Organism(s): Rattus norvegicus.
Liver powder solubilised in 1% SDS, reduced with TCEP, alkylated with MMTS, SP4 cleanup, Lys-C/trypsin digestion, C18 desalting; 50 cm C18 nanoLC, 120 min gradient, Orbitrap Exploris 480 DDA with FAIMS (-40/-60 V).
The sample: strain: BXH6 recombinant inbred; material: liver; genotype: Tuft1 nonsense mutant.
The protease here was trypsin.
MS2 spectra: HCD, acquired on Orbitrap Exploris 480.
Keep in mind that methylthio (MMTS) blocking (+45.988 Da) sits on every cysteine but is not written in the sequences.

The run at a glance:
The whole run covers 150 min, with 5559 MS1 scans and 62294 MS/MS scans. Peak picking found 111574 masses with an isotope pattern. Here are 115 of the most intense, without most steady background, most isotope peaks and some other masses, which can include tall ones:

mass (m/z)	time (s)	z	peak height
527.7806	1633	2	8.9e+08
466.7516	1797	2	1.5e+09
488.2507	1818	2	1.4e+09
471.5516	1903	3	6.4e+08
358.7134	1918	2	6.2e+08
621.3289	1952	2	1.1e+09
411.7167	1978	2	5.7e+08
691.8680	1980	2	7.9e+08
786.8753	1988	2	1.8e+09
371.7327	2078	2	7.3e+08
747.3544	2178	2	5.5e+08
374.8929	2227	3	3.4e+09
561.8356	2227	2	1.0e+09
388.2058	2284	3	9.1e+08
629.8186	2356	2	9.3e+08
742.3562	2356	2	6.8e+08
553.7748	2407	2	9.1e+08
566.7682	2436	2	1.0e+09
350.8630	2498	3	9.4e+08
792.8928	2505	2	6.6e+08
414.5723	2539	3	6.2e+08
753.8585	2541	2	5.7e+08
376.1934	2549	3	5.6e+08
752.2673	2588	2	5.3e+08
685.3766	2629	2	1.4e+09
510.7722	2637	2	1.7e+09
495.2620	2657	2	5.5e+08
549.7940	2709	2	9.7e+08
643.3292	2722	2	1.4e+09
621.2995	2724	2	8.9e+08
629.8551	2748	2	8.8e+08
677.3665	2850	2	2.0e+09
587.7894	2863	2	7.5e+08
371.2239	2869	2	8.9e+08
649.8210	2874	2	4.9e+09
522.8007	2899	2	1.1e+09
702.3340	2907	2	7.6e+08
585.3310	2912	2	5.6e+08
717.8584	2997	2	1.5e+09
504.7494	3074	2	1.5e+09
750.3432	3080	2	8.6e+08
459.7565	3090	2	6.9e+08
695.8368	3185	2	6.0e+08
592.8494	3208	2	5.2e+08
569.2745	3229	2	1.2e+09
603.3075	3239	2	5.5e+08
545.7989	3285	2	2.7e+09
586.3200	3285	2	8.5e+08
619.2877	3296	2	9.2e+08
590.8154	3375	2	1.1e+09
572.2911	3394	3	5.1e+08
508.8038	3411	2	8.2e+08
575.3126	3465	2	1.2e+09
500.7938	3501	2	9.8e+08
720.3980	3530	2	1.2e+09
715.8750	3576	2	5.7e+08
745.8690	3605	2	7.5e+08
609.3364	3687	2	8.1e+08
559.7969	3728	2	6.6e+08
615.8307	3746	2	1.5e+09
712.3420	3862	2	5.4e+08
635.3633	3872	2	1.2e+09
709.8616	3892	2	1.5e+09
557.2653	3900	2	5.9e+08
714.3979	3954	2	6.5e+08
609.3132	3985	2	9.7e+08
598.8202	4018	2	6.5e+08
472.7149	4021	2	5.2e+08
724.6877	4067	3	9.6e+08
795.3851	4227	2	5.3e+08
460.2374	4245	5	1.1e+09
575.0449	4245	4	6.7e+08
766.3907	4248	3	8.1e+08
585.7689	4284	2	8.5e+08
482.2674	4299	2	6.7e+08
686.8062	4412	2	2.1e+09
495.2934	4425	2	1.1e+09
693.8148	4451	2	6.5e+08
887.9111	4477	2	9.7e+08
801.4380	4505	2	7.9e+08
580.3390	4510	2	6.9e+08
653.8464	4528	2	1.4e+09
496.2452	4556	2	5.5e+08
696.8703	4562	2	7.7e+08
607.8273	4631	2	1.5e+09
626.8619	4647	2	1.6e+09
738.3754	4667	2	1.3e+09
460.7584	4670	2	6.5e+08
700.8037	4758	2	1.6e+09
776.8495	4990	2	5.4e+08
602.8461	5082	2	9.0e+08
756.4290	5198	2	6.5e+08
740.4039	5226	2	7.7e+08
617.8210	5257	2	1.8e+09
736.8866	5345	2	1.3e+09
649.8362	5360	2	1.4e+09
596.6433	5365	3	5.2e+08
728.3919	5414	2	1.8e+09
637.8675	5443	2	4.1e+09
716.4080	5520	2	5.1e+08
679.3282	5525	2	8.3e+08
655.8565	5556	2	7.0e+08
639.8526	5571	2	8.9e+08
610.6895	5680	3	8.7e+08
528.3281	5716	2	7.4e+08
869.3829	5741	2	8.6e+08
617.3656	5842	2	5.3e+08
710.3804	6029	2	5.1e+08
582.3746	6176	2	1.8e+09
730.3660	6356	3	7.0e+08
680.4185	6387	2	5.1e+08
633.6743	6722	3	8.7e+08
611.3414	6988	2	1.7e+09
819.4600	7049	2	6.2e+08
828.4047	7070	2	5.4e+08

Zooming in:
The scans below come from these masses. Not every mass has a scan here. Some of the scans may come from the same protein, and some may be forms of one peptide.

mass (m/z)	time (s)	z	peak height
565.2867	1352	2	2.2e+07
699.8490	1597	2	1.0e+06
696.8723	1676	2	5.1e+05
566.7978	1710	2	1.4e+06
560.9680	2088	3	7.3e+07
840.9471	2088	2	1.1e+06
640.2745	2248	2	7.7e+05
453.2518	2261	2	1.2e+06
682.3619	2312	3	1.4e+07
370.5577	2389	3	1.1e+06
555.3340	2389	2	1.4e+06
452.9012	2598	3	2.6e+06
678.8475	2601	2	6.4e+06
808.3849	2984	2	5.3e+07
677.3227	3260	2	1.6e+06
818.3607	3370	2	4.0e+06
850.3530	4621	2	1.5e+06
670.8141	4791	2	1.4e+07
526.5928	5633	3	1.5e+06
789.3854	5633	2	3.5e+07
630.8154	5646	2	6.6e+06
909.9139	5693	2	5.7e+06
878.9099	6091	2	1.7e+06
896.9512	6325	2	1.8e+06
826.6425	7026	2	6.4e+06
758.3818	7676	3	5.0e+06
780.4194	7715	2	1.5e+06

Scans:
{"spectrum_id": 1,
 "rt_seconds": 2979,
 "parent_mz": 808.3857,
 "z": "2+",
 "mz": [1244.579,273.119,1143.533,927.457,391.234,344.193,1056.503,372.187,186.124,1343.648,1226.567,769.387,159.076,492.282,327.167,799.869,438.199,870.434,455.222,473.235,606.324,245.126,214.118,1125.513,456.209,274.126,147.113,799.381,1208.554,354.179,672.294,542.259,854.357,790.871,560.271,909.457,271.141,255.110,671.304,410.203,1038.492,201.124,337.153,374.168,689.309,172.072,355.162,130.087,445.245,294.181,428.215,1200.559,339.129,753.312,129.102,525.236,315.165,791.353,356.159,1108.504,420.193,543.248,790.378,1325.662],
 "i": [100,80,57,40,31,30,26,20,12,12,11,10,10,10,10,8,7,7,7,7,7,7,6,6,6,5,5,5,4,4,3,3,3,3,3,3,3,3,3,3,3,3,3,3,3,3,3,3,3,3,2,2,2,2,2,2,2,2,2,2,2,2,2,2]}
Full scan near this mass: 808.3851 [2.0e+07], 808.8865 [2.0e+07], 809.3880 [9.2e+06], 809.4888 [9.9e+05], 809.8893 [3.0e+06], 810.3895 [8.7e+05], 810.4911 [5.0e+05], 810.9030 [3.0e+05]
Labelled peaks: y(1)+ at 147.113, y(2)+ at 294.181, y(3)+ at 391.234, y(4)+ at 492.282, y(5)+ at 606.324, y(6)+ at 769.387, y(7)+ at 870.434, y(8)+ at 927.457, y(9)+ at 1056.503, y(10)+ at 1143.533, y(11)+ at 1244.579, y(12)+ at 1343.648, b(2)+ at 159.076, b(3)+ at 273.119, b(4)+ at 372.187, b(5)+ at 473.235, b(6)+ at 560.271, b(7)+ at 689.309, y(1)-H2O+ at 129.102, y(1)-NH3+ at 130.087, y(9)-H2O+ at 1038.492, y(10)-H2O+ at 1125.513, y(11)-H2O+ at 1226.567, b(3)-H2O+ at 255.110, b(4)-H2O+ at 354.179, b(4)-NH3+ at 355.162, b(5)-H2O+ at 455.222, b(5)-NH3+ at 456.209, b(6)-H2O+ at 542.259, b(7)-H2O+ at 671.304, a(3)+ at 245.126, a(4)+ at 344.193, parent-H2O++ at 799.381, parent-NH3++ at 799.869, int. GN at 172.072, int. NV-CO at 186.124, int. VT at 201.124, int. NV at 214.118, int. GNV at 271.141, int. NVT at 315.165
Candidate: TGNVTSEGTYNTPFK
Estimated confidence: 0.99
Close rivals: none in contention
Source protein: a variant or close relative of Peroxisomal acyl-coenzyme A oxidase 3 (Acox3, Q63448)

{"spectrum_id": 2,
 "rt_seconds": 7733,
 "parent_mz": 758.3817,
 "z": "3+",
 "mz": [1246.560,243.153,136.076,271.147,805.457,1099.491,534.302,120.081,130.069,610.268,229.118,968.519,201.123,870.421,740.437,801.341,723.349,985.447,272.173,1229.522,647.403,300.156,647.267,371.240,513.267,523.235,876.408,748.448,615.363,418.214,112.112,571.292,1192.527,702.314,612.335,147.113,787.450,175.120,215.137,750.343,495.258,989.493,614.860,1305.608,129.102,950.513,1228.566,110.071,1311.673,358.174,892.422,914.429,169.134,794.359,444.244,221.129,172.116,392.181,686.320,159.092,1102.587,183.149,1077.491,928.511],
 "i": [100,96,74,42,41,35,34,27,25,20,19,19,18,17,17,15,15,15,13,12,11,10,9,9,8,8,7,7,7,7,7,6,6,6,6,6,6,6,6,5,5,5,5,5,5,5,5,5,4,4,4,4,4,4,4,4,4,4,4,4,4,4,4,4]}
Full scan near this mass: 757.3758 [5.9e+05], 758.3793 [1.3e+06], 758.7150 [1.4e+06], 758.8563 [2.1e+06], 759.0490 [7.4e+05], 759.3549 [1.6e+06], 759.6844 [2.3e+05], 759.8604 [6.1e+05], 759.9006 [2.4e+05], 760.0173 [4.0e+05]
Labelled peaks: y(1)+ at 175.120, y(2)+ at 272.173, y(3)+ at 371.240, y(4)+ at 534.302, y(7)+ at 805.457, y(8)+ at 968.519, y(11)+ at 1311.673, b(2)+ at 229.118, b(3)+ at 392.181, b(9)+ at 1077.491, b(10)+ at 1192.527, b(11)+ at 1305.608, y(7)-H2O+ at 787.450, y(8)-H2O+ at 950.513, a(2)+ at 201.123, int. PLM[Oxidation]NV at 571.292, int. PLM[Oxidation]NVD at 686.320, Y immonium at 136.076
Candidate: DLYPLM[Oxidation]NVDDLYGTLYVPR
Estimated confidence: 0.99
Close rivals: none in contention
Source protein: Sarcosine dehydrogenase, mitochondrial (Sardh, Q64380)

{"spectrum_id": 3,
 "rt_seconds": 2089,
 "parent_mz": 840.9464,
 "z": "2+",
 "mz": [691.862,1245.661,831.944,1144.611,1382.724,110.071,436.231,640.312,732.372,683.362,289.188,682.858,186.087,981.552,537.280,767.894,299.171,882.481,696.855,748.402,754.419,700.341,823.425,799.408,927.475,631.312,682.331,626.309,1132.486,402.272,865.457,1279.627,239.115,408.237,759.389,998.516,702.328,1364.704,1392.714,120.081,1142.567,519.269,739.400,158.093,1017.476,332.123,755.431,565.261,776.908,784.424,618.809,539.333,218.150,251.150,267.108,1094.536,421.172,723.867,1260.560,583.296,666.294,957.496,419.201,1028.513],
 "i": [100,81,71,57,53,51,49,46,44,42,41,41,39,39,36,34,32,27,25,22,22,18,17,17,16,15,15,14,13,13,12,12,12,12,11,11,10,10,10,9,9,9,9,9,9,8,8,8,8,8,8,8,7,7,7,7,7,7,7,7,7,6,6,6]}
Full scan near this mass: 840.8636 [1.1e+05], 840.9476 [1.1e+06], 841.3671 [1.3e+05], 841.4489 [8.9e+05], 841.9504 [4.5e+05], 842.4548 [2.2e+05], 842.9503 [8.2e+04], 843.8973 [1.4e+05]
Labelled peaks: y(2)+ at 218.150, y(3)+ at 289.188, y(4)+ at 402.272, y(5)+ at 539.333, y(8)+ at 754.419, y(9)+ at 882.481, y(10)+ at 981.552, y(11)+ at 1144.611, y(12)+ at 1245.661, y(13)+ at 1382.724, y(13)++ at 691.862, y(14)++ at 748.402, b(2)+ at 186.087, b(3)+ at 299.171, b(4)+ at 436.231, b(5)+ at 537.280, b(6)+ at 700.341, b(7)+ at 799.408, b(8)+ at 927.475, b(9)+ at 998.516, b(11)+ at 1142.567, b(12)+ at 1279.627, b(12)++ at 640.312, b(13)+ at 1392.714, b(13)++ at 696.855, b(14)++ at 732.372, b(15)++ at 767.894, y(9)-NH3+ at 865.457, y(13)-H2O+ at 1364.704, y(13)-H2O++ at 682.858, y(13)-NH3++ at 683.362, y(14)-H2O++ at 739.400, b(4)-NH3+ at 419.201, b(5)-H2O+ at 519.269, b(6)-H2O+ at 682.331, b(12)-H2O++ at 631.312, b(14)-NH3++ at 723.867, b(15)-NH3++ at 759.389, a(2)+ at 158.093, a(4)+ at 408.237, parent-H2O++ at 831.944, int. HT at 239.115, int. IH at 251.150, H immonium at 110.071
Candidate: NAIHTYVQAGSHIAAK
Estimated confidence: 0.99
Close rivals: none in contention
Source protein: Catalase (Cat, P04762)

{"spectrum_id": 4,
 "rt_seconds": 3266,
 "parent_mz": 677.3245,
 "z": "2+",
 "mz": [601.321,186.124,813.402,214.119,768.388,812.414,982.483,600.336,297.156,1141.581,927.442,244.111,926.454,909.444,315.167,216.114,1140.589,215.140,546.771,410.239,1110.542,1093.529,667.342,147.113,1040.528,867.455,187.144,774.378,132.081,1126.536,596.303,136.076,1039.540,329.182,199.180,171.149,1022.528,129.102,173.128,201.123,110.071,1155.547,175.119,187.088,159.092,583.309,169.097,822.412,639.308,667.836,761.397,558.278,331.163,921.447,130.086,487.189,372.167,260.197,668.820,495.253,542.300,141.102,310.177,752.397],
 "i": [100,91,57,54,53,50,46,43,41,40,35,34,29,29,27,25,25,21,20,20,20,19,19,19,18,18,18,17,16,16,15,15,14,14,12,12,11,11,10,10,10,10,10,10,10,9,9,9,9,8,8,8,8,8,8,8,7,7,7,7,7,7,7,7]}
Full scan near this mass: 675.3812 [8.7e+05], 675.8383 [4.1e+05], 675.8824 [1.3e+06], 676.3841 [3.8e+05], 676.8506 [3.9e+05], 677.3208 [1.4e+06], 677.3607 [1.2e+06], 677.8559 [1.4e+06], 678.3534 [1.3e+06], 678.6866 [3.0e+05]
Labelled peaks: y(1)+ at 147.113, y(2)+ at 310.177, y(4)+ at 495.253, y(5)+ at 596.303, y(6)+ at 667.342, y(7)+ at 768.388, y(8)+ at 867.455, y(9)+ at 982.483, y(10)+ at 1110.542, b(3)+ at 372.167, b(4)+ at 487.189, y(1)-H2O+ at 129.102, y(1)-NH3+ at 130.086, y(10)-H2O++ at 546.771, a(2)+ at 216.114, Y immonium at 136.076, W immonium at 159.092
Candidate: GWQDVTATNAYK
Estimated confidence: 0.99
Close rivals: none in contention
Source protein: Tumor protein D52 (Tpd52, A0ABK0LBP7)

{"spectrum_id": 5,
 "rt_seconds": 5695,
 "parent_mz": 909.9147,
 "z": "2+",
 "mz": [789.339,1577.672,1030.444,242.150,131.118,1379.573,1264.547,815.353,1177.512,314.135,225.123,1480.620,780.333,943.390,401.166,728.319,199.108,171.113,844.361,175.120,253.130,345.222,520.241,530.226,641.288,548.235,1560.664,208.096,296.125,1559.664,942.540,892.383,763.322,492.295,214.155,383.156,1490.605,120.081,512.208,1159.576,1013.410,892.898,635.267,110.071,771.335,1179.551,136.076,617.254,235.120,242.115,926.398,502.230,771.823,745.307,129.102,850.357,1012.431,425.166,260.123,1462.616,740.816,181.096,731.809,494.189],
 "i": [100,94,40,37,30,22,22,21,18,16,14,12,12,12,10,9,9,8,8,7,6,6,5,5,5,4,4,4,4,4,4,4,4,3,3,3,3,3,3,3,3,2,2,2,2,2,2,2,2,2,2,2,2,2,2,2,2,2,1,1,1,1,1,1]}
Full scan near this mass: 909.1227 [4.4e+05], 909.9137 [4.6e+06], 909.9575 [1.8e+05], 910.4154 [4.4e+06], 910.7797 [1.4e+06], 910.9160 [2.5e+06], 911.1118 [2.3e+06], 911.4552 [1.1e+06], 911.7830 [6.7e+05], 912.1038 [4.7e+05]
Labelled peaks: y(1)+ at 175.120, y(3)+ at 345.222, y(4)+ at 492.295, y(5)+ at 641.288, y(6)+ at 728.319, y(7)+ at 815.353, y(9)+ at 1030.444, y(10)+ at 1177.512, y(11)+ at 1264.547, y(12)+ at 1379.573, y(13)+ at 1480.620, y(13)++ at 740.816, y(14)+ at 1577.672, y(14)++ at 789.339, b(2)+ at 242.150, y(9)-H2O+ at 1012.431, y(9)-NH3+ at 1013.410, y(13)-H2O+ at 1462.616, y(13)-H2O++ at 731.809, y(14)-H2O+ at 1559.664, y(14)-H2O++ at 780.333, y(15)-H2O++ at 844.361, b(2)-NH3+ at 225.123, a(2)+ at 214.155, int. GL at 171.113, int. PT-H2O at 181.096, int. PT at 199.108, int. PTD-H2O at 296.125, int. PTD at 314.135, int. PTDS at 401.166, int. PTDSF at 548.235, int. PTDSFS at 635.267, F immonium at 120.081, y(14)-H2O+ iso1 at 1560.664
Candidate: LQPTDSFSQSSCFGLR
Estimated confidence: 0.99
Close rivals: none in contention
Source protein: Phenazine biosynthesis-like domain-containing protein (Pbld, Q68G31)

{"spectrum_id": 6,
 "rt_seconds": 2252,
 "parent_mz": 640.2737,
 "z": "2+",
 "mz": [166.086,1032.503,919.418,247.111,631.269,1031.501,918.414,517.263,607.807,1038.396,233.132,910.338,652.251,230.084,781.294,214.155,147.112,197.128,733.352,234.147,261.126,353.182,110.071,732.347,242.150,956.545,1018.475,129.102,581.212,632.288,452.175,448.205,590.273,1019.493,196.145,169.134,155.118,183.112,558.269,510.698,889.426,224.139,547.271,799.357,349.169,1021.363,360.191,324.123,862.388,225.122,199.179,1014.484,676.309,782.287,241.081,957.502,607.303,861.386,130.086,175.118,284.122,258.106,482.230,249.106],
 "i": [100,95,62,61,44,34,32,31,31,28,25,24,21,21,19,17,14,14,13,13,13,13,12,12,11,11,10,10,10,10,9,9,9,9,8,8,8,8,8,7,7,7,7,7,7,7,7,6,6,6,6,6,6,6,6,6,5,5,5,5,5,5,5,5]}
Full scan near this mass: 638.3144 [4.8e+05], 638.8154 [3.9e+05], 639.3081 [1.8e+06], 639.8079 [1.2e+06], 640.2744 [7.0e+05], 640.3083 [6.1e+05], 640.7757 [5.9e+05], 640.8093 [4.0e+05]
Labelled peaks: y(1)+ at 175.118, y(3)+ at 452.175, y(4)+ at 581.212, y(5)+ at 652.251, y(6)+ at 781.294, y(7)+ at 910.338, y(8)+ at 1038.396, b(2)+ at 242.150, y(8)-NH3+ at 1021.363, y(8)-H2O++ at 510.698, b(2)-H2O+ at 224.139, b(2)-NH3+ at 225.122, b(3)-NH3+ at 353.182, b(4)-NH3+ at 482.230, a(2)+ at 214.155, parent-H2O++ at 631.269
Candidate: QLQEEAEQCR
Estimated confidence: 0.99
Close rivals: none in contention
Source protein: FYVE and coiled-coil domain-containing protein 1 (Fyco1, D3Z9D2)

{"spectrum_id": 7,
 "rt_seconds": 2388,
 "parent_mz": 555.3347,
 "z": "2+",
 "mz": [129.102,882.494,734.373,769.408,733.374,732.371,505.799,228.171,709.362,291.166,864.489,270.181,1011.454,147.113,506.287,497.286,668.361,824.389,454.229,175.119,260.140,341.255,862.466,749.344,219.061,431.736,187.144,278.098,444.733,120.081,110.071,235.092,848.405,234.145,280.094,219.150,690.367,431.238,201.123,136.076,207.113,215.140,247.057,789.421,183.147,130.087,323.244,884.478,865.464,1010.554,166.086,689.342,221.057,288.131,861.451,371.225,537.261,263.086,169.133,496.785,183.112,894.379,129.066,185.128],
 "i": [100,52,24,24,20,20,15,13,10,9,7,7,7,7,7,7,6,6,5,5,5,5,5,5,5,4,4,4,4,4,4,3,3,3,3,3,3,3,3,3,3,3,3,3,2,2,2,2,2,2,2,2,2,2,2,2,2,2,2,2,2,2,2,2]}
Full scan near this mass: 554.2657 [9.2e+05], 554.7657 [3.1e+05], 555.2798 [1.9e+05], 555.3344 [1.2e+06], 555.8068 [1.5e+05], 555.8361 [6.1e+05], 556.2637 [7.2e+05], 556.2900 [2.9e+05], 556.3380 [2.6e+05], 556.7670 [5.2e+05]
Labelled peaks: y(1)+ at 147.113, y(2)+ at 234.145, y(3)+ at 291.166, y(4)+ at 454.229, y(6)+ at 668.361, y(7)+ at 769.408, y(8)+ at 882.494, y(9)++ at 505.799, b(2)+ at 228.171, b(3)+ at 341.255, y(1)-H2O+ at 129.102, y(1)-NH3+ at 130.087, y(8)-H2O+ at 864.489, y(8)-NH3+ at 865.464, y(9)-NH3++ at 497.286, b(3)-H2O+ at 323.244, Y immonium at 136.076
Candidate: VKLTITYGSK
Estimated confidence: 0.99
Close rivals: none in contention
Source protein: Fatty acid-binding protein, liver (Fabp1, P02692)

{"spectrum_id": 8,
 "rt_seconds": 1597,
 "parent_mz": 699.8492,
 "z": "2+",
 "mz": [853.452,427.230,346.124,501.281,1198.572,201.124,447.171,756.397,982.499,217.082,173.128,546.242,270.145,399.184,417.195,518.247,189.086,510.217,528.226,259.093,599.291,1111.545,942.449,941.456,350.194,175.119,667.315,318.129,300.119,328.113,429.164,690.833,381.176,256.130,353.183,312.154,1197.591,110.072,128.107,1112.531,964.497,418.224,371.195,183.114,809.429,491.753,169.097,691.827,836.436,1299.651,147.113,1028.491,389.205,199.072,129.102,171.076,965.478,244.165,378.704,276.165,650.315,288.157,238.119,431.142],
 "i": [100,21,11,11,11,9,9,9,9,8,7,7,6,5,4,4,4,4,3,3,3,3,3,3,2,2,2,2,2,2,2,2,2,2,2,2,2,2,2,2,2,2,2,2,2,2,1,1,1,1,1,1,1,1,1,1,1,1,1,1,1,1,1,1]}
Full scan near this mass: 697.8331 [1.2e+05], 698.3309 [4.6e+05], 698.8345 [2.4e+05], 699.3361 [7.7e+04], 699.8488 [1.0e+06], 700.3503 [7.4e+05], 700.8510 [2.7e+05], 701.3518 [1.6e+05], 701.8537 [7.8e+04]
Labelled peaks: y(1)+ at 175.119, y(2)+ at 276.165, y(4)+ at 501.281, y(6)++ at 350.194, y(7)+ at 756.397, y(7)++ at 378.704, y(8)+ at 853.452, y(8)++ at 427.230, y(9)+ at 982.499, y(9)++ at 491.753, y(10)+ at 1111.545, y(11)+ at 1198.572, y(12)++ at 650.315, b(2)+ at 201.124, b(3)+ at 288.157, b(4)+ at 417.195, b(5)+ at 546.242, y(8)-NH3+ at 836.436, y(8)-H2O++ at 418.224, y(9)-H2O+ at 964.497, y(9)-NH3+ at 965.478, b(2)-H2O+ at 183.114, b(3)-H2O+ at 270.145, b(4)-H2O+ at 399.184, b(5)-H2O+ at 528.226, a(2)+ at 173.128, a(4)+ at 389.205, a(5)+ at 518.247, parent-H2O++ at 690.833, int. TS-H2O at 171.076, int. TS at 189.086, int. SE-H2O at 199.072, int. SE at 217.082, int. GPT-H2O at 238.119, int. GPT at 256.130, int. EE at 259.093, int. TSE-H2O at 300.119, int. TSE at 318.129, int. SEE-H2O at 328.113, int. SEE at 346.124, int. PGPT at 353.183, int. EPGP at 381.176, int. TSEE at 447.171
Candidate: VTSEEPGPTPQTR
Estimated confidence: 0.99
Close rivals: none in contention
Source protein: Enhancer trap locus 4 (Etl4, A0A8I6GEH8)

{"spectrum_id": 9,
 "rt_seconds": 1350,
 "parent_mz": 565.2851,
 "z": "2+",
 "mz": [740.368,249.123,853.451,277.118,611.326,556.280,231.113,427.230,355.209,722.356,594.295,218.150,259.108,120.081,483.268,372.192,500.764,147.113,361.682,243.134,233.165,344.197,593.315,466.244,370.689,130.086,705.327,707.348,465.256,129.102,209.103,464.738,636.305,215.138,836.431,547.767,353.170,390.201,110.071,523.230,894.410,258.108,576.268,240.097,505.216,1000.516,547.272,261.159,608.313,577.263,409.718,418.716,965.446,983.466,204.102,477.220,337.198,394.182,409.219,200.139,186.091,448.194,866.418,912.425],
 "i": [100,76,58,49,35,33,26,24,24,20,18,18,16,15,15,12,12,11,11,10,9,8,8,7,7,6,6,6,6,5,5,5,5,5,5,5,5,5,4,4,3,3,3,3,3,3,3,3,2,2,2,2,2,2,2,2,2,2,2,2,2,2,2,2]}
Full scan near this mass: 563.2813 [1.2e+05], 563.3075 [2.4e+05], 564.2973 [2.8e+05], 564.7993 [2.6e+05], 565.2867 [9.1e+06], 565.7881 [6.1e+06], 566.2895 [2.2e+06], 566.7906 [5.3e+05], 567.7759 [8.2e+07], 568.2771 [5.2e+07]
Labelled peaks: y(1)+ at 147.113, y(2)+ at 218.150, y(3)+ at 355.209, y(4)+ at 483.268, y(5)+ at 611.326, y(6)+ at 740.368, y(6)++ at 370.689, y(7)+ at 853.451, y(7)++ at 427.230, y(8)+ at 1000.516, y(8)++ at 500.764, b(2)+ at 277.118, b(3)+ at 390.201, b(7)+ at 912.425, b(8)+ at 983.466, y(1)-H2O+ at 129.102, y(1)-NH3+ at 130.086, y(2)-H2O+ at 200.139, y(3)-H2O+ at 337.198, y(4)-H2O+ at 465.256, y(4)-NH3+ at 466.244, y(5)-NH3+ at 594.295, y(6)-H2O+ at 722.356, y(6)-H2O++ at 361.682, y(7)-NH3+ at 836.431, y(7)-NH3++ at 418.716, b(2)-H2O+ at 259.108, b(3)-H2O+ at 372.192, b(7)-H2O+ at 894.410, b(8)-H2O+ at 965.446, a(2)+ at 249.123, parent-H2O++ at 556.280, int. HA at 209.103, int. IE-CO at 215.138, int. FI-CO at 233.165, int. EQ-H2O at 240.097, int. IE at 243.134, int. EQ at 258.108, int. FI at 261.159, int. QQH at 394.182, H immonium at 110.071, F immonium at 120.081
Candidate: EFIEQQHAK
Estimated confidence: 0.99
Close rivals: none in contention
Source protein: NADH dehydrogenase [ubiquinone] 1 beta subcomplex subunit 10 (Ndufb10, A6HCX0)

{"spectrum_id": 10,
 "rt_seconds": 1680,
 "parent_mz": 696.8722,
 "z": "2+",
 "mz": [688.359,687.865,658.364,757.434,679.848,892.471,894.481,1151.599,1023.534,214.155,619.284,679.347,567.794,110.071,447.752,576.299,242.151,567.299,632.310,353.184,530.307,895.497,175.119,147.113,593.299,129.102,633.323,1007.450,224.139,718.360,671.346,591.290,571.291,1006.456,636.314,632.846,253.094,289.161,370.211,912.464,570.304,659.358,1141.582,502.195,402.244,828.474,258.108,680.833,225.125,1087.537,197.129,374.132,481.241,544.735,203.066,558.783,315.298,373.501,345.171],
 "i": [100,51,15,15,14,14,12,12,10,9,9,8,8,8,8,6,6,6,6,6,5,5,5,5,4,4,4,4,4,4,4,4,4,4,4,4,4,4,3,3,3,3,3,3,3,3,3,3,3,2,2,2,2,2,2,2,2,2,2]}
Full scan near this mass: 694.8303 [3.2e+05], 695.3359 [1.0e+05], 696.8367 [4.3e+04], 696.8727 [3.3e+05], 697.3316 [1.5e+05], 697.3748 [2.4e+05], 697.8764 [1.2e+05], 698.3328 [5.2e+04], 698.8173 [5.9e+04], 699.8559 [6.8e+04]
Labelled peaks: y(1)+ at 175.119, y(2)+ at 289.161, y(3)+ at 402.244, y(4)+ at 530.307, y(5)+ at 658.364, y(6)+ at 757.434, y(7)+ at 894.481, y(7)++ at 447.752, y(8)+ at 1023.534, y(9)+ at 1151.599, y(9)++ at 576.299, y(10)++ at 632.846, b(2)+ at 242.151, b(3)+ at 370.211, b(5)+ at 636.314, y(9)-H2O++ at 567.299, y(9)-NH3++ at 567.794, b(2)-H2O+ at 224.139, b(2)-NH3+ at 225.125, b(3)-NH3+ at 353.184, b(4)-H2O+ at 481.241, b(5)-NH3+ at 619.284, b(6)-NH3+ at 718.360, b(9)-NH3+ at 1087.537, a(2)+ at 214.155, parent-H2O++ at 687.865, parent-NH3++ at 688.359, int. QE at 258.108, H immonium at 110.071
Candidate: QLQEHVQQLNR
Estimated confidence: 0.99
Close rivals: none in contention
Source protein: FYVE and coiled-coil domain-containing protein 1 (Fyco1, D3Z9D2)

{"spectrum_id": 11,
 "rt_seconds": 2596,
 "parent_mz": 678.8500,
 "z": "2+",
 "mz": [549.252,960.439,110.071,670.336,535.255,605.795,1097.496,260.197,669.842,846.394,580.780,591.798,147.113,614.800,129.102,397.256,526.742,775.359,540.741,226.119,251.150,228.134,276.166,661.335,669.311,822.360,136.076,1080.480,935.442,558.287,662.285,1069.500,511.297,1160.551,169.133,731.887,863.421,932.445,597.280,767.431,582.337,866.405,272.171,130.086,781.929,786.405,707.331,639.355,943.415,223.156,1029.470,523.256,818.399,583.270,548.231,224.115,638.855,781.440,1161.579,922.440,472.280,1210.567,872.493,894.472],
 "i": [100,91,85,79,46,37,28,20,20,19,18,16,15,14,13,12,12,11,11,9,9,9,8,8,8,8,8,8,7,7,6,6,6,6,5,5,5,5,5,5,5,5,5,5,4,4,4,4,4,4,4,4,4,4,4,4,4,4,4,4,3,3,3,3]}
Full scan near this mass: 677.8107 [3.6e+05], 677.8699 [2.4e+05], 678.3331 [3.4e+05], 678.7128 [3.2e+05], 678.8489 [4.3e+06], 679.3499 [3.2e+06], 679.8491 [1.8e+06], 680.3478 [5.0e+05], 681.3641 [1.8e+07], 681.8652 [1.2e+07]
Labelled peaks: y(1)+ at 147.113, y(2)+ at 260.197, y(3)+ at 397.256, y(4)+ at 511.297, y(5)+ at 582.337, b(4)+ at 548.231, b(6)+ at 775.359, b(7)+ at 846.394, b(8)+ at 960.439, b(9)+ at 1097.496, b(9)++ at 549.252, b(10)++ at 605.795, y(1)-H2O+ at 129.102, y(1)-NH3+ at 130.086, y(9)-H2O+ at 1069.500, y(9)-H2O++ at 535.255, b(8)-NH3+ at 943.415, b(9)-NH3+ at 1080.480, b(9)-NH3++ at 540.741, b(10)-NH3++ at 597.280, a(7)+ at 818.399, a(8)+ at 932.445, parent-H2O++ at 669.842, parent-NH3++ at 670.336, int. HL-CO at 223.156, int. NI at 228.134, int. HL at 251.150, H immonium at 110.071
Candidate: RLCENIANHLK
Estimated confidence: 0.99
Close rivals: none in contention
Source protein: Catalase (Cat, P04762)

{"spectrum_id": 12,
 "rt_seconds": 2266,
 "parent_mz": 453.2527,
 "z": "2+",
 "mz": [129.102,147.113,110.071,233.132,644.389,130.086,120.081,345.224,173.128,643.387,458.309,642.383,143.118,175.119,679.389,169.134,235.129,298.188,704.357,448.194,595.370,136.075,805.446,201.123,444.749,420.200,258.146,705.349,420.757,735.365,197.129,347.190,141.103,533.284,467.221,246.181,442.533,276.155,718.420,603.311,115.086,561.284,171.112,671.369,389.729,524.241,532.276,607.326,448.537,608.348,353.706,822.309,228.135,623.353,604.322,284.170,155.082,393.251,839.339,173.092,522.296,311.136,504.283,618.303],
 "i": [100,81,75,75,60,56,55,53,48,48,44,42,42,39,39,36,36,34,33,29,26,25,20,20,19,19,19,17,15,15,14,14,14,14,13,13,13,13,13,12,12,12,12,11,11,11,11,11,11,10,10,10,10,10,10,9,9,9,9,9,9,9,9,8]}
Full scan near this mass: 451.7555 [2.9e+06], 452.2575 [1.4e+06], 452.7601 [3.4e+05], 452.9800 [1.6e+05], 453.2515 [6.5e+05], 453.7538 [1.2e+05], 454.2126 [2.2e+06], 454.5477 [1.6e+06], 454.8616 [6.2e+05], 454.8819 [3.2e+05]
Labelled peaks: y(1)+ at 175.119, y(3)+ at 345.224, y(4)+ at 458.309, y(5)+ at 595.370, y(5)++ at 298.188, b(3)+ at 311.136, b(4)+ at 448.194, b(5)+ at 561.284, b(6)+ at 618.303, y(6)-NH3++ at 353.706, a(2)+ at 155.082, a(4)+ at 420.200, a(5)+ at 533.284, H immonium at 110.071
Candidate: [Gln->pyro-Glu]-QAQHLGLR
Estimated confidence: 0.99
Close rivals: none in contention
Source protein: Ubiquitin-like modifier activating enzyme 7 (Uba7, A0A8I6G652)

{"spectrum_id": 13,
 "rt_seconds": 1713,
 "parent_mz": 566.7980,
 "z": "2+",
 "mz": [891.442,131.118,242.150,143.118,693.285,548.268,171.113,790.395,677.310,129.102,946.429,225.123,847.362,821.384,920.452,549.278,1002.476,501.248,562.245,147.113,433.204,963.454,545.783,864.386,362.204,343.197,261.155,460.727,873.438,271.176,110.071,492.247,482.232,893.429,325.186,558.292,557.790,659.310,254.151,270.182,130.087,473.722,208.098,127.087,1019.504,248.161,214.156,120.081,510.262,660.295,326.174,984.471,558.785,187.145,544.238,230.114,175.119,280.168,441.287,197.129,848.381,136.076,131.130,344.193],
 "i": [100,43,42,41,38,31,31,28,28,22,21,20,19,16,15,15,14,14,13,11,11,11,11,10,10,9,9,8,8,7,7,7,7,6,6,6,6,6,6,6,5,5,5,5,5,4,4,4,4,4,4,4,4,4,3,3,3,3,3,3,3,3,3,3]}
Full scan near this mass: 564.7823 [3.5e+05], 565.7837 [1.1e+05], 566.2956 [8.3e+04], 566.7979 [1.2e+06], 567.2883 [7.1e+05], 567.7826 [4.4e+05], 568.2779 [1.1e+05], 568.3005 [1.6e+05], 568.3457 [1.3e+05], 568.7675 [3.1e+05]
Labelled peaks: y(1)+ at 147.113, y(2)+ at 248.161, y(3)+ at 362.204, y(5)+ at 548.268, y(6)+ at 677.310, y(7)+ at 790.395, y(8)+ at 891.442, y(9)+ at 1019.504, b(2)+ at 242.150, b(3)+ at 343.197, y(1)-H2O+ at 129.102, y(1)-NH3+ at 130.087, y(3)-H2O+ at 344.193, y(8)-H2O+ at 873.438, y(9)-NH3+ at 1002.476, y(9)-H2O++ at 501.248, b(2)-NH3+ at 225.123, b(3)-H2O+ at 325.186, b(3)-NH3+ at 326.174, a(2)+ at 214.156, parent-H2O++ at 557.790, int. QT at 230.114, parent-H2O++ iso1 at 558.292
Candidate: LQTLEGENTK
Estimated confidence: 0.99
Close rivals: none in contention
Source protein: FYVE and coiled-coil domain-containing protein 1 (Fyco1, D3Z9D2)

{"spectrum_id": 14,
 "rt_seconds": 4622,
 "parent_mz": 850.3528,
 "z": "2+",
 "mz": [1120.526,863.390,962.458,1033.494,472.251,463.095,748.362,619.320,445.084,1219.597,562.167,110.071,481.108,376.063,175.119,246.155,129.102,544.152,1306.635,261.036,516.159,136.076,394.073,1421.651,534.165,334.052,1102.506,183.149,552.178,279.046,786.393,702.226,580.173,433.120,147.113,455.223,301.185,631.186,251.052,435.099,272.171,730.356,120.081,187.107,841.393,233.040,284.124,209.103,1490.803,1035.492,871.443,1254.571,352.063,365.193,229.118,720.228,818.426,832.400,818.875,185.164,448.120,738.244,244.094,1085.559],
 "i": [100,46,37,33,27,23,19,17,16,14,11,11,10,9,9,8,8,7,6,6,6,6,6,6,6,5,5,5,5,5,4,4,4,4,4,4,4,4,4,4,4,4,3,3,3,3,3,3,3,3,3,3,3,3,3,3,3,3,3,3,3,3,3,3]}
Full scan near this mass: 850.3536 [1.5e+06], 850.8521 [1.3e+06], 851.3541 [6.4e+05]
Labelled peaks: y(1)+ at 175.119, y(2)+ at 246.155, y(4)+ at 472.251, y(5)+ at 619.320, y(6)+ at 748.362, y(7)+ at 863.390, y(8)+ at 962.458, y(9)+ at 1033.494, y(10)+ at 1120.526, y(11)+ at 1219.597, y(12)+ at 1306.635, y(13)+ at 1421.651, b(2)+ at 279.046, b(3)+ at 394.073, b(4)+ at 481.108, b(5)+ at 580.173, b(7)+ at 738.244, y(4)-NH3+ at 455.223, y(6)-H2O+ at 730.356, y(10)-H2O+ at 1102.506, b(2)-H2O+ at 261.036, b(3)-H2O+ at 376.063, b(4)-H2O+ at 463.095, b(5)-H2O+ at 562.167, b(7)-H2O+ at 720.228, a(2)+ at 251.052, a(5)+ at 552.178, int. SV at 187.107, int. CDS-H2O at 334.052, int. CDS at 352.063, F immonium at 120.081
Candidate: ECDSVSAVDEFPEAR
Estimated confidence: 0.99
Close rivals: none in contention
Source protein: ubiquitinyl hydrolase 1 (Otud4, A0ABK0LA32)

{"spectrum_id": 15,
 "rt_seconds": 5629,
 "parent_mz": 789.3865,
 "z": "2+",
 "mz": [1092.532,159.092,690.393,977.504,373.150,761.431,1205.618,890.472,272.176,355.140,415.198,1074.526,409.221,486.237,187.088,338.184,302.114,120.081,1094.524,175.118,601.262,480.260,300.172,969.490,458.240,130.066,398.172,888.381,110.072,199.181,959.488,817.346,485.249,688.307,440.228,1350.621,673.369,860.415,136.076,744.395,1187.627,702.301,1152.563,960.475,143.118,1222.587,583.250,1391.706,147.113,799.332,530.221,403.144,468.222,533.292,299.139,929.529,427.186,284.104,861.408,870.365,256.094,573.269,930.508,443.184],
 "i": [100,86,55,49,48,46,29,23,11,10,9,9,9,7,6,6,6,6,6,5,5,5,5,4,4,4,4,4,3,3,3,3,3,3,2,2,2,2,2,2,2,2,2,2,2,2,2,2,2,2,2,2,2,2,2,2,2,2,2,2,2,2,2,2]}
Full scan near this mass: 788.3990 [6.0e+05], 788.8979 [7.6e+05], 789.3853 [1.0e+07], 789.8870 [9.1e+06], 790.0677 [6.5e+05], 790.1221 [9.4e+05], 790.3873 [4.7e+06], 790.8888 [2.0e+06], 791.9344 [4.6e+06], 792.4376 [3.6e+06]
Labelled peaks: y(1)+ at 175.118, y(2)+ at 338.184, y(3)+ at 409.221, y(4)+ at 480.260, y(6)+ at 690.393, y(7)+ at 761.431, y(8)+ at 890.472, y(9)+ at 977.504, y(10)+ at 1092.532, y(11)+ at 1205.618, y(12)+ at 1391.706, b(3)+ at 373.150, b(4)+ at 486.237, b(5)+ at 601.262, b(6)+ at 688.307, b(7)+ at 817.346, b(8)+ at 888.381, y(6)-NH3+ at 673.369, y(7)-NH3+ at 744.395, y(9)-H2O+ at 959.488, y(9)-NH3+ at 960.475, y(10)-H2O+ at 1074.526, y(11)-H2O+ at 1187.627, b(3)-H2O+ at 355.140, b(4)-H2O+ at 468.222, b(5)-H2O+ at 583.250, b(7)-H2O+ at 799.332, b(8)-H2O+ at 870.365, b(12)-H2O+ at 1222.587, a(4)+ at 458.240, a(5)+ at 573.269, int. WL-CO at 272.176, int. WL at 300.172, int. DW at 302.114, int. DSEA at 403.144, int. DWL at 415.198, int. DWLD at 530.221, Y immonium at 136.076, W immonium at 159.092
Candidate: ADWLDSEAPLAAYR
Estimated confidence: 0.99
Close rivals: none in contention
Source protein: Peroxisomal acyl-coenzyme A oxidase 3 (Acox3, Q63448)

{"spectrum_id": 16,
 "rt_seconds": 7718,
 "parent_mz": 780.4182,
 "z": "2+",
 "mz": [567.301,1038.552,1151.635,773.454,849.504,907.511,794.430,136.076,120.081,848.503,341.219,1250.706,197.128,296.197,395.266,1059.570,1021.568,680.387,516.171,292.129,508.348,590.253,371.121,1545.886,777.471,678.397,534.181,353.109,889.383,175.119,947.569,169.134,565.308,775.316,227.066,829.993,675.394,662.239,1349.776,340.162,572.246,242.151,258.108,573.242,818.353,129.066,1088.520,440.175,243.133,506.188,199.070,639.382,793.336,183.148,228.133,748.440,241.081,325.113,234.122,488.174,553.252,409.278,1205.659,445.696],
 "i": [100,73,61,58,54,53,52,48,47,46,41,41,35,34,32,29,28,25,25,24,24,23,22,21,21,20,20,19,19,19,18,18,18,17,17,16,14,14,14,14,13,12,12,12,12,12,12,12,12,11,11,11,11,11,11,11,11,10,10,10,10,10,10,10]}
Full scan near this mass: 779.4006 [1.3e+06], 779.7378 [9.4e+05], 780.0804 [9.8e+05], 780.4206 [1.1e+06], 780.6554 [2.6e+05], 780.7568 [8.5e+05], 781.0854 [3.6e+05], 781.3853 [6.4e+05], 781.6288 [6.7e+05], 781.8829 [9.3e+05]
Labelled peaks: y(1)+ at 175.119, y(5)+ at 565.308, y(6)+ at 678.397, y(7)+ at 777.471, y(8)+ at 848.503, y(9)+ at 947.569, Y immonium at 136.076
Candidate: [Acetyl]-AIEEQVAVIYAGVR
Estimated confidence: 0.90
Close rivals: none in contention
Source protein: ATP synthase F(1) complex subunit alpha, mitochondrial (Atp5f1a, P15999)

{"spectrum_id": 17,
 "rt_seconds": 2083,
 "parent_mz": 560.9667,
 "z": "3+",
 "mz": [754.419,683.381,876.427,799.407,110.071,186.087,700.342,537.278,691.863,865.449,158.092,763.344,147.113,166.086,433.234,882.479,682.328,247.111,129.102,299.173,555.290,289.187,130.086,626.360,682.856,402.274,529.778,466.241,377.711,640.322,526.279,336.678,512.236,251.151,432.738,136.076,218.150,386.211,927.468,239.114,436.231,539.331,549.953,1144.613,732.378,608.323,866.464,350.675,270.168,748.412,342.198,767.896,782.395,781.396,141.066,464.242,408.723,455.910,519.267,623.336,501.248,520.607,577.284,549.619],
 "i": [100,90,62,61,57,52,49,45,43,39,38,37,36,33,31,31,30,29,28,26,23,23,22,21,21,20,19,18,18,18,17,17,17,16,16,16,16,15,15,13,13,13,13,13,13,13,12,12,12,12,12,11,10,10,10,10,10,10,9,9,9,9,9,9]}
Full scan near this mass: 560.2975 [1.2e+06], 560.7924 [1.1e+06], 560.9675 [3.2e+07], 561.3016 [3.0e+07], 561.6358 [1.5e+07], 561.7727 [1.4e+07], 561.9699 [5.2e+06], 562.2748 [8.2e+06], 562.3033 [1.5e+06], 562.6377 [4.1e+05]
The same neutral mass as scan 3, in a different charge state and at about the same time. Shared peaks include scan 3's y(3)+, y(4)+, y(5)+, y(8)+, y(9)+, y(11)+, y(13)++ and y(14)++.
Labelled peaks: y(1)+ at 147.113, y(2)+ at 218.150, y(3)+ at 289.187, y(4)+ at 402.274, y(5)+ at 539.331, y(5)++ at 270.168, y(6)+ at 626.360, y(7)+ at 683.381, y(7)++ at 342.198, y(8)+ at 754.419, y(8)++ at 377.711, y(9)+ at 882.479, y(11)+ at 1144.613, y(12)++ at 623.336, y(13)++ at 691.863, y(14)++ at 748.412, b(2)+ at 186.087, b(3)+ at 299.173, b(4)+ at 436.231, b(5)+ at 537.278, b(6)+ at 700.342, b(6)++ at 350.675, b(7)+ at 799.407, b(8)+ at 927.468, b(8)++ at 464.242, b(12)++ at 640.322, b(14)++ at 732.378, b(15)++ at 767.896, y(1)-H2O+ at 129.102, y(1)-NH3+ at 130.086, y(9)-NH3+ at 865.449, y(9)-H2O++ at 432.738, y(9)-NH3++ at 433.234, y(13)-H2O++ at 682.856, b(5)-H2O+ at 519.267, b(6)-H2O+ at 682.328, b(7)-H2O+ at 781.396, b(7)-NH3+ at 782.395, a(2)+ at 158.092, parent-NH3+++ at 555.290, int. HT at 239.114, int. IH at 251.151, int. HTYV at 501.248, H immonium at 110.071, Y immonium at 136.076
Candidate: NAIHTYVQAGSHIAAK
Estimated confidence: 0.99
Close rivals: none in contention
Source protein: Catalase (Cat, P04762)

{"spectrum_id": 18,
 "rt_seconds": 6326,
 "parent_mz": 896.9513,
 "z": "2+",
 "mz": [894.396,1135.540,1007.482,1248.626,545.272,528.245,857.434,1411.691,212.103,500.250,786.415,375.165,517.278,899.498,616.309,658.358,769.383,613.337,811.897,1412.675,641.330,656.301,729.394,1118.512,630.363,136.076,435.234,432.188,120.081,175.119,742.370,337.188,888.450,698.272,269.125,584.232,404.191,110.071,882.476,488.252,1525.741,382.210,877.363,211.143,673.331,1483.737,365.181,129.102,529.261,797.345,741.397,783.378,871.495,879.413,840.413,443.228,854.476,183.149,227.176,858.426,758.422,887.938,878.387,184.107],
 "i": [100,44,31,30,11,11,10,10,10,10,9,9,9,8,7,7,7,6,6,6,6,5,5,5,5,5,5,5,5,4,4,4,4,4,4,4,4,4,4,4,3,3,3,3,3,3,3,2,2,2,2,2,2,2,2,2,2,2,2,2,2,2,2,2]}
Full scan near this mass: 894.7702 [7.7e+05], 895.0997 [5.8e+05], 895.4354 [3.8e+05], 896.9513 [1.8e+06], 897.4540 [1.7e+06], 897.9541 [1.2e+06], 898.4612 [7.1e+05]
Labelled peaks: y(1)+ at 175.119, y(3)+ at 435.234, y(4)+ at 584.232, y(5)+ at 698.272, y(6)+ at 797.345, y(7)+ at 894.396, y(8)+ at 1007.482, y(9)+ at 1135.540, y(10)+ at 1248.626, y(11)+ at 1411.691, y(12)+ at 1525.741, y(13)++ at 811.897, y(14)++ at 840.413, b(4)+ at 382.210, b(5)+ at 545.272, b(6)+ at 658.358, b(7)+ at 786.415, b(8)+ at 899.498, y(7)-NH3+ at 877.363, y(9)-NH3+ at 1118.512, y(10)-NH3++ at 616.309, b(4)-NH3+ at 365.181, b(5)-NH3+ at 528.245, b(6)-NH3+ at 641.330, b(7)-NH3+ at 769.383, b(8)-NH3+ at 882.476, a(5)+ at 517.278, a(6)+ at 630.363, a(7)+ at 758.422, parent-H2O++ at 887.938, int. IP-CO at 183.149, int. PN-CO at 184.107, int. IP at 211.143, int. PN at 212.103, int. GPN at 269.125, int. PNY at 375.165, int. GPNY at 432.188, int. PNYL at 488.252, int. PNYLQI at 729.394, Y immonium at 136.076
Candidate: LGPNYLQIPVNCPYR
Estimated confidence: 0.99
Close rivals: none in contention
Source protein: Catalase (Cat, P04762)

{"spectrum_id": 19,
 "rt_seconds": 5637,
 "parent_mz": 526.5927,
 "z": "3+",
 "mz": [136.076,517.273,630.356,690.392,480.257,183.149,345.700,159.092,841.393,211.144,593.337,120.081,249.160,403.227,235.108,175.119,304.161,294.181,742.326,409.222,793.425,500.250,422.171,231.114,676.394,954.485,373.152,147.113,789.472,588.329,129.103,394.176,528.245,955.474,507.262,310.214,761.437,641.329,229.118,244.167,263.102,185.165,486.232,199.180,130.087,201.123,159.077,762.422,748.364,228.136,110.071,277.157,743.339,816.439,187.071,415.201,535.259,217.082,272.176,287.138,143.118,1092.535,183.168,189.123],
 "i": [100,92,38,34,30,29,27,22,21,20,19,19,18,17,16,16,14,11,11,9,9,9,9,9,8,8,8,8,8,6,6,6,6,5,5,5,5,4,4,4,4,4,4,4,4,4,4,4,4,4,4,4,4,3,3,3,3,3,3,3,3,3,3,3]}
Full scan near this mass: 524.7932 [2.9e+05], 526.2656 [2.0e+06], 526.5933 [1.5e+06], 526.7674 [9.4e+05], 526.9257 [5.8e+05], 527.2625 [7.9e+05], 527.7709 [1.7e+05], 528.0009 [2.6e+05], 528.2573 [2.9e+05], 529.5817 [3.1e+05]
The same neutral mass as scan 15, in a different charge state and at about the same time. Recurring here: scan 15's b(3)+, b(4)+, y(1)+, y(3)+, y(4)+, y(6)+, y(7)+ and y(10)+.
Labelled peaks: y(1)+ at 175.119, y(3)+ at 409.222, y(4)+ at 480.257, y(5)+ at 593.337, y(6)+ at 690.392, y(6)++ at 345.700, y(7)+ at 761.437, y(10)+ at 1092.535, b(2)+ at 187.071, b(3)+ at 373.152, b(4)+ at 486.232, a(2)+ at 159.077, Y immonium at 136.076, W immonium at 159.092
Candidate: ADWLDSEAPLAAYR
Estimated confidence: 0.99
Close rivals: none in contention
Source protein: Peroxisomal acyl-coenzyme A oxidase 3 (Acox3, Q63448)

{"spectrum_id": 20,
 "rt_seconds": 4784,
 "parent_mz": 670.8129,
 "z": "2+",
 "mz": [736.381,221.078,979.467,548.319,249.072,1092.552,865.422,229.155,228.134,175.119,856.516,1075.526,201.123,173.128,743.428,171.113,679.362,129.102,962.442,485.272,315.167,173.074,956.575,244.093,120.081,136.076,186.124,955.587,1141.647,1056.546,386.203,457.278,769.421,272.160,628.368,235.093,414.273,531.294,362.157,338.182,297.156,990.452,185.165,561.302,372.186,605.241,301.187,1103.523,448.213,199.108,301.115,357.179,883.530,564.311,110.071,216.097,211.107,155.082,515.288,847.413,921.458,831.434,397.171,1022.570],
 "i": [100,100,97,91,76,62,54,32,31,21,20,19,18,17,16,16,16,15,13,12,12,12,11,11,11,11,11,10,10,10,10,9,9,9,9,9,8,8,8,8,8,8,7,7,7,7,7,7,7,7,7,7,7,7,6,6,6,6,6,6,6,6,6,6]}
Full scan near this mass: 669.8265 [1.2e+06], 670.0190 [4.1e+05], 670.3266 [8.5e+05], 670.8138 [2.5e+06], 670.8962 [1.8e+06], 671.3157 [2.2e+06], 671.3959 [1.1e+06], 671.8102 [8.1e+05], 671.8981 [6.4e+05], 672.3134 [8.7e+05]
Labelled peaks: y(1)+ at 175.119, y(2)+ at 338.182, y(4)+ at 548.319, y(5)+ at 679.362, y(6)+ at 736.381, y(7)+ at 865.422, y(8)+ at 979.467, y(9)+ at 1092.552, b(2)+ at 249.072, b(3)+ at 362.157, b(5)+ at 605.241, y(4)-NH3+ at 531.294, y(7)-H2O+ at 847.413, y(8)-NH3+ at 962.442, y(9)-NH3+ at 1075.526, a(2)+ at 221.078, int. NE-CO at 216.097, int. NE at 244.093, int. NEG at 301.115, int. LNE at 357.179, Y immonium at 136.076
Candidate: CVLNEGMPIYR
Estimated confidence: 0.99
Close rivals: none in contention
Source protein: DnaJ homolog subfamily A member 1 (Dnaja1, P63036)
Likely interfering peptide: LGGSAVISLEGKPL [z=2] - b(2)+ at 171.113, b(3)+ at 228.134, y(2)+ at 229.155, b(4)+ at 315.167, b(5)+ at 386.203, y(4)+ at 414.273, b(6)+ at 485.272, y(7)+ at 743.428, y(8)+ at 856.516, y(9)+ at 955.587

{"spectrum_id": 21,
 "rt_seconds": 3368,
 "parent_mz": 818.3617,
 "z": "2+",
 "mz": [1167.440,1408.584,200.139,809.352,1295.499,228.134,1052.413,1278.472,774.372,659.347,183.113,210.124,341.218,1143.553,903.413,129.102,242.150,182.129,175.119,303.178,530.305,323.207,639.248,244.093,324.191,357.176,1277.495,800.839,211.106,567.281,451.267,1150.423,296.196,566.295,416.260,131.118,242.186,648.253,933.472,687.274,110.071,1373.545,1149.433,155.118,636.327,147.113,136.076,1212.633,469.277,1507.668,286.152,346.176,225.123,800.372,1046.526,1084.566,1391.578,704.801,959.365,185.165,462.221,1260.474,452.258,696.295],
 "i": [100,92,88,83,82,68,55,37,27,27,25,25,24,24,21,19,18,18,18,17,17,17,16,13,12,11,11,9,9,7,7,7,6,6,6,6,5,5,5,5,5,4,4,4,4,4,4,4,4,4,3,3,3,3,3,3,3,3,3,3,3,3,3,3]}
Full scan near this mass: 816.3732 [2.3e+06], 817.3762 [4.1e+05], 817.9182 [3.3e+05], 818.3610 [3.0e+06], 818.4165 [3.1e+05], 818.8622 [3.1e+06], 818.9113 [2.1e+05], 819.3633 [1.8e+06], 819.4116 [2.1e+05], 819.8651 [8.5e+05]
Labelled peaks: y(1)+ at 175.119, y(2)+ at 303.178, y(3)+ at 416.260, y(4)+ at 530.305, y(5)+ at 659.347, y(6)+ at 774.372, y(7)+ at 903.413, y(8)+ at 1052.413, y(9)+ at 1167.440, y(10)+ at 1295.499, y(10)++ at 648.253, y(11)+ at 1408.584, y(11)++ at 704.801, b(2)+ at 228.134, b(3)+ at 341.218, b(4)+ at 469.277, y(2)-NH3+ at 286.152, y(9)-H2O+ at 1149.433, y(9)-NH3+ at 1150.423, y(10)-H2O+ at 1277.495, y(10)-NH3+ at 1278.472, y(10)-H2O++ at 639.248, b(2)-H2O+ at 210.124, b(2)-NH3+ at 211.106, b(3)-H2O+ at 323.207, b(3)-NH3+ at 324.191, b(4)-H2O+ at 451.267, b(5)-H2O+ at 566.295, b(5)-NH3+ at 567.281, b(8)-H2O+ at 959.365, a(2)+ at 200.139, parent-H2O++ at 809.352, int. IQ at 242.150, int. QD at 244.093, int. IQD at 357.176
Candidate: QVIQDCEDENIQR
Estimated confidence: 0.99
Close rivals: none in contention
Source protein: Integrin alpha-1 (Itga1, P18614)

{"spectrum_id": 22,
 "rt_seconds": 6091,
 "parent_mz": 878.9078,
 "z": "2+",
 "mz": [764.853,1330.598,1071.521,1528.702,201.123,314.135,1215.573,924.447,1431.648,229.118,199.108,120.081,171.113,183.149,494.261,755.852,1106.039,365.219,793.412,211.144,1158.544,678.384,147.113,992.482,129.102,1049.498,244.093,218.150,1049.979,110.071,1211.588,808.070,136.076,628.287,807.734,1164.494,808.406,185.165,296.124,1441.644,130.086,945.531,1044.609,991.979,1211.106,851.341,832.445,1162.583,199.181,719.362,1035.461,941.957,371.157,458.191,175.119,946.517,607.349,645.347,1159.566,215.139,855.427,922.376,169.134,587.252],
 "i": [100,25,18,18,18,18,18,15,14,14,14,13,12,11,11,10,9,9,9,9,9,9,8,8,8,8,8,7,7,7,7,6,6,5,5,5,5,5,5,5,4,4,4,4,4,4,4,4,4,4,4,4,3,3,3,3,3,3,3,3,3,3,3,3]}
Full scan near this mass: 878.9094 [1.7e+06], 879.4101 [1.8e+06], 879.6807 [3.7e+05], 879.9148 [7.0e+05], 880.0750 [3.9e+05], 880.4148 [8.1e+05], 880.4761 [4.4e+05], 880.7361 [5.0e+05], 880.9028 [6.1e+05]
Labelled peaks: y(1)+ at 147.113, y(2)+ at 218.150, y(3)+ at 365.219, y(4)+ at 494.261, y(5)+ at 607.349, y(6)+ at 678.384, y(7)+ at 793.412, y(8)+ at 924.447, y(9)+ at 1071.521, y(10)+ at 1158.544, y(11)+ at 1215.573, y(12)+ at 1330.598, y(13)+ at 1431.648, y(14)+ at 1528.702, y(14)++ at 764.853, b(2)+ at 229.118, y(1)-H2O+ at 129.102, y(1)-NH3+ at 130.086, y(14)-H2O++ at 755.852, a(2)+ at 201.123, int. PT-CO at 171.113, int. PT at 199.108, int. PTD-H2O at 296.124, int. PTD at 314.135, int. PTDG at 371.157, int. PTDGS at 458.191, F immonium at 120.081
Candidate: VEPTDGSFMDAIEFAK
Estimated confidence: 0.99
Close rivals: none in contention
Source protein: Hydroxyacid-oxoacid transhydrogenase, mitochondrial (Adhfe1, Q4QQW3)

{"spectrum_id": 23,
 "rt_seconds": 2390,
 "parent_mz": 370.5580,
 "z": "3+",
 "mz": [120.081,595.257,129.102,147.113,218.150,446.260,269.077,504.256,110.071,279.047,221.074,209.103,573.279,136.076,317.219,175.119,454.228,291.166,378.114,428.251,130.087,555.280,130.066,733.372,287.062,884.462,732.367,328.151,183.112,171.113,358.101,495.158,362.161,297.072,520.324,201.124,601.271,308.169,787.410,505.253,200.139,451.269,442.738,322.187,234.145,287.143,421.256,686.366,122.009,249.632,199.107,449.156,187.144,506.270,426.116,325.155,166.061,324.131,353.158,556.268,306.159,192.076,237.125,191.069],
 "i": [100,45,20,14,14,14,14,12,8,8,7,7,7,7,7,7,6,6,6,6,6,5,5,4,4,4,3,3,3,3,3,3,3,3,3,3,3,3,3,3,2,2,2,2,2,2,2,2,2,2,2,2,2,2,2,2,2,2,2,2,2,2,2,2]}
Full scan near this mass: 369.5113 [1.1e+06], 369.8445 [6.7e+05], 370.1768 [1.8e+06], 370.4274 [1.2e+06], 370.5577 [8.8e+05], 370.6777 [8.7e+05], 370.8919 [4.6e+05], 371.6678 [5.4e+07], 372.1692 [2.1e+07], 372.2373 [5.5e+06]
Same neutral mass as scan 7, at another charge and at about the same time. Recurring here: that scan's y(1)+, y(2)+, y(3)+ and y(4)+.
Labelled peaks: y(1)+ at 147.113, y(2)+ at 234.145, y(3)+ at 291.166, y(4)+ at 454.228, y(5)+ at 555.280, y(1)-H2O+ at 129.102, y(1)-NH3+ at 130.087, Y immonium at 136.076
Candidate: VKLTITYGSK
Estimated confidence: 0.90
Close rivals: none in contention
Source protein: Fatty acid-binding protein, liver (Fabp1, P02692)

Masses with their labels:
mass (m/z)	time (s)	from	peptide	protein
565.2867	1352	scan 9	EFIEQQHAK	Ndufb10
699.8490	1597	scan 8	VTSEEPGPTPQTR	Etl4
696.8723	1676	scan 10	QLQEHVQQLNR	Fyco1
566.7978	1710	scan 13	LQTLEGENTK	Fyco1
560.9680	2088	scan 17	NAIHTYVQAGSHIAAK	Cat
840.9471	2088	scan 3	NAIHTYVQAGSHIAAK	Cat
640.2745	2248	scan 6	QLQEEAEQCR	Fyco1
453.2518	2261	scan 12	[Gln->pyro-Glu]-QAQHLGLR	Uba7
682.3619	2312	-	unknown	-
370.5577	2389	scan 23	VKLTITYGSK	Fabp1
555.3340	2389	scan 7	VKLTITYGSK	Fabp1
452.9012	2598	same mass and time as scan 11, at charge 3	RLCENIANHLK	Cat
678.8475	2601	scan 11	RLCENIANHLK	Cat
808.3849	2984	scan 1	TGNVTSEGTYNTPFK	a variant or close relative of Acox3
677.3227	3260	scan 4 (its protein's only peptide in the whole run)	GWQDVTATNAYK	Tpd52 (rests on one peptide)
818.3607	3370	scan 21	QVIQDCEDENIQR	Itga1
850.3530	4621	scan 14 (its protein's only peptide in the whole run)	ECDSVSAVDEFPEAR	Otud4 (rests on one peptide)
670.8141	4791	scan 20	CVLNEGMPIYR	Dnaja1
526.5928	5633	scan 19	ADWLDSEAPLAAYR	Acox3
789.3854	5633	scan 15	ADWLDSEAPLAAYR	Acox3
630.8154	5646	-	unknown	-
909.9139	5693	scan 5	LQPTDSFSQSSCFGLR	Pbld
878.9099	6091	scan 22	VEPTDGSFMDAIEFAK	Adhfe1
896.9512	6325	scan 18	LGPNYLQIPVNCPYR	Cat
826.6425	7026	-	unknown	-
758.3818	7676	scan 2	DLYPLM[Oxidation]NVDDLYGTLYVPR	Sardh
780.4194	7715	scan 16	[Acetyl]-AIEEQVAVIYAGVR	Atp5f1a

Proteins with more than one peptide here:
- Scans 1, 15 and 19: 2 peptides of Peroxisomal acyl-coenzyme A oxidase 3 (Acox3, Q63448) or of its close relatives.
- Scans 3, 11, 17 and 18: 3 peptides of Catalase (Cat, P04762). These scans cover residues 366-380, 458-468 and 507-522 of its 527 residues.
- Scans 6, 10 and 13: 3 peptides of FYVE and coiled-coil domain-containing protein 1 (Fyco1, D3Z9D2). These scans cover residues 247-257, 397-406 and 689-698 of its 1451 residues.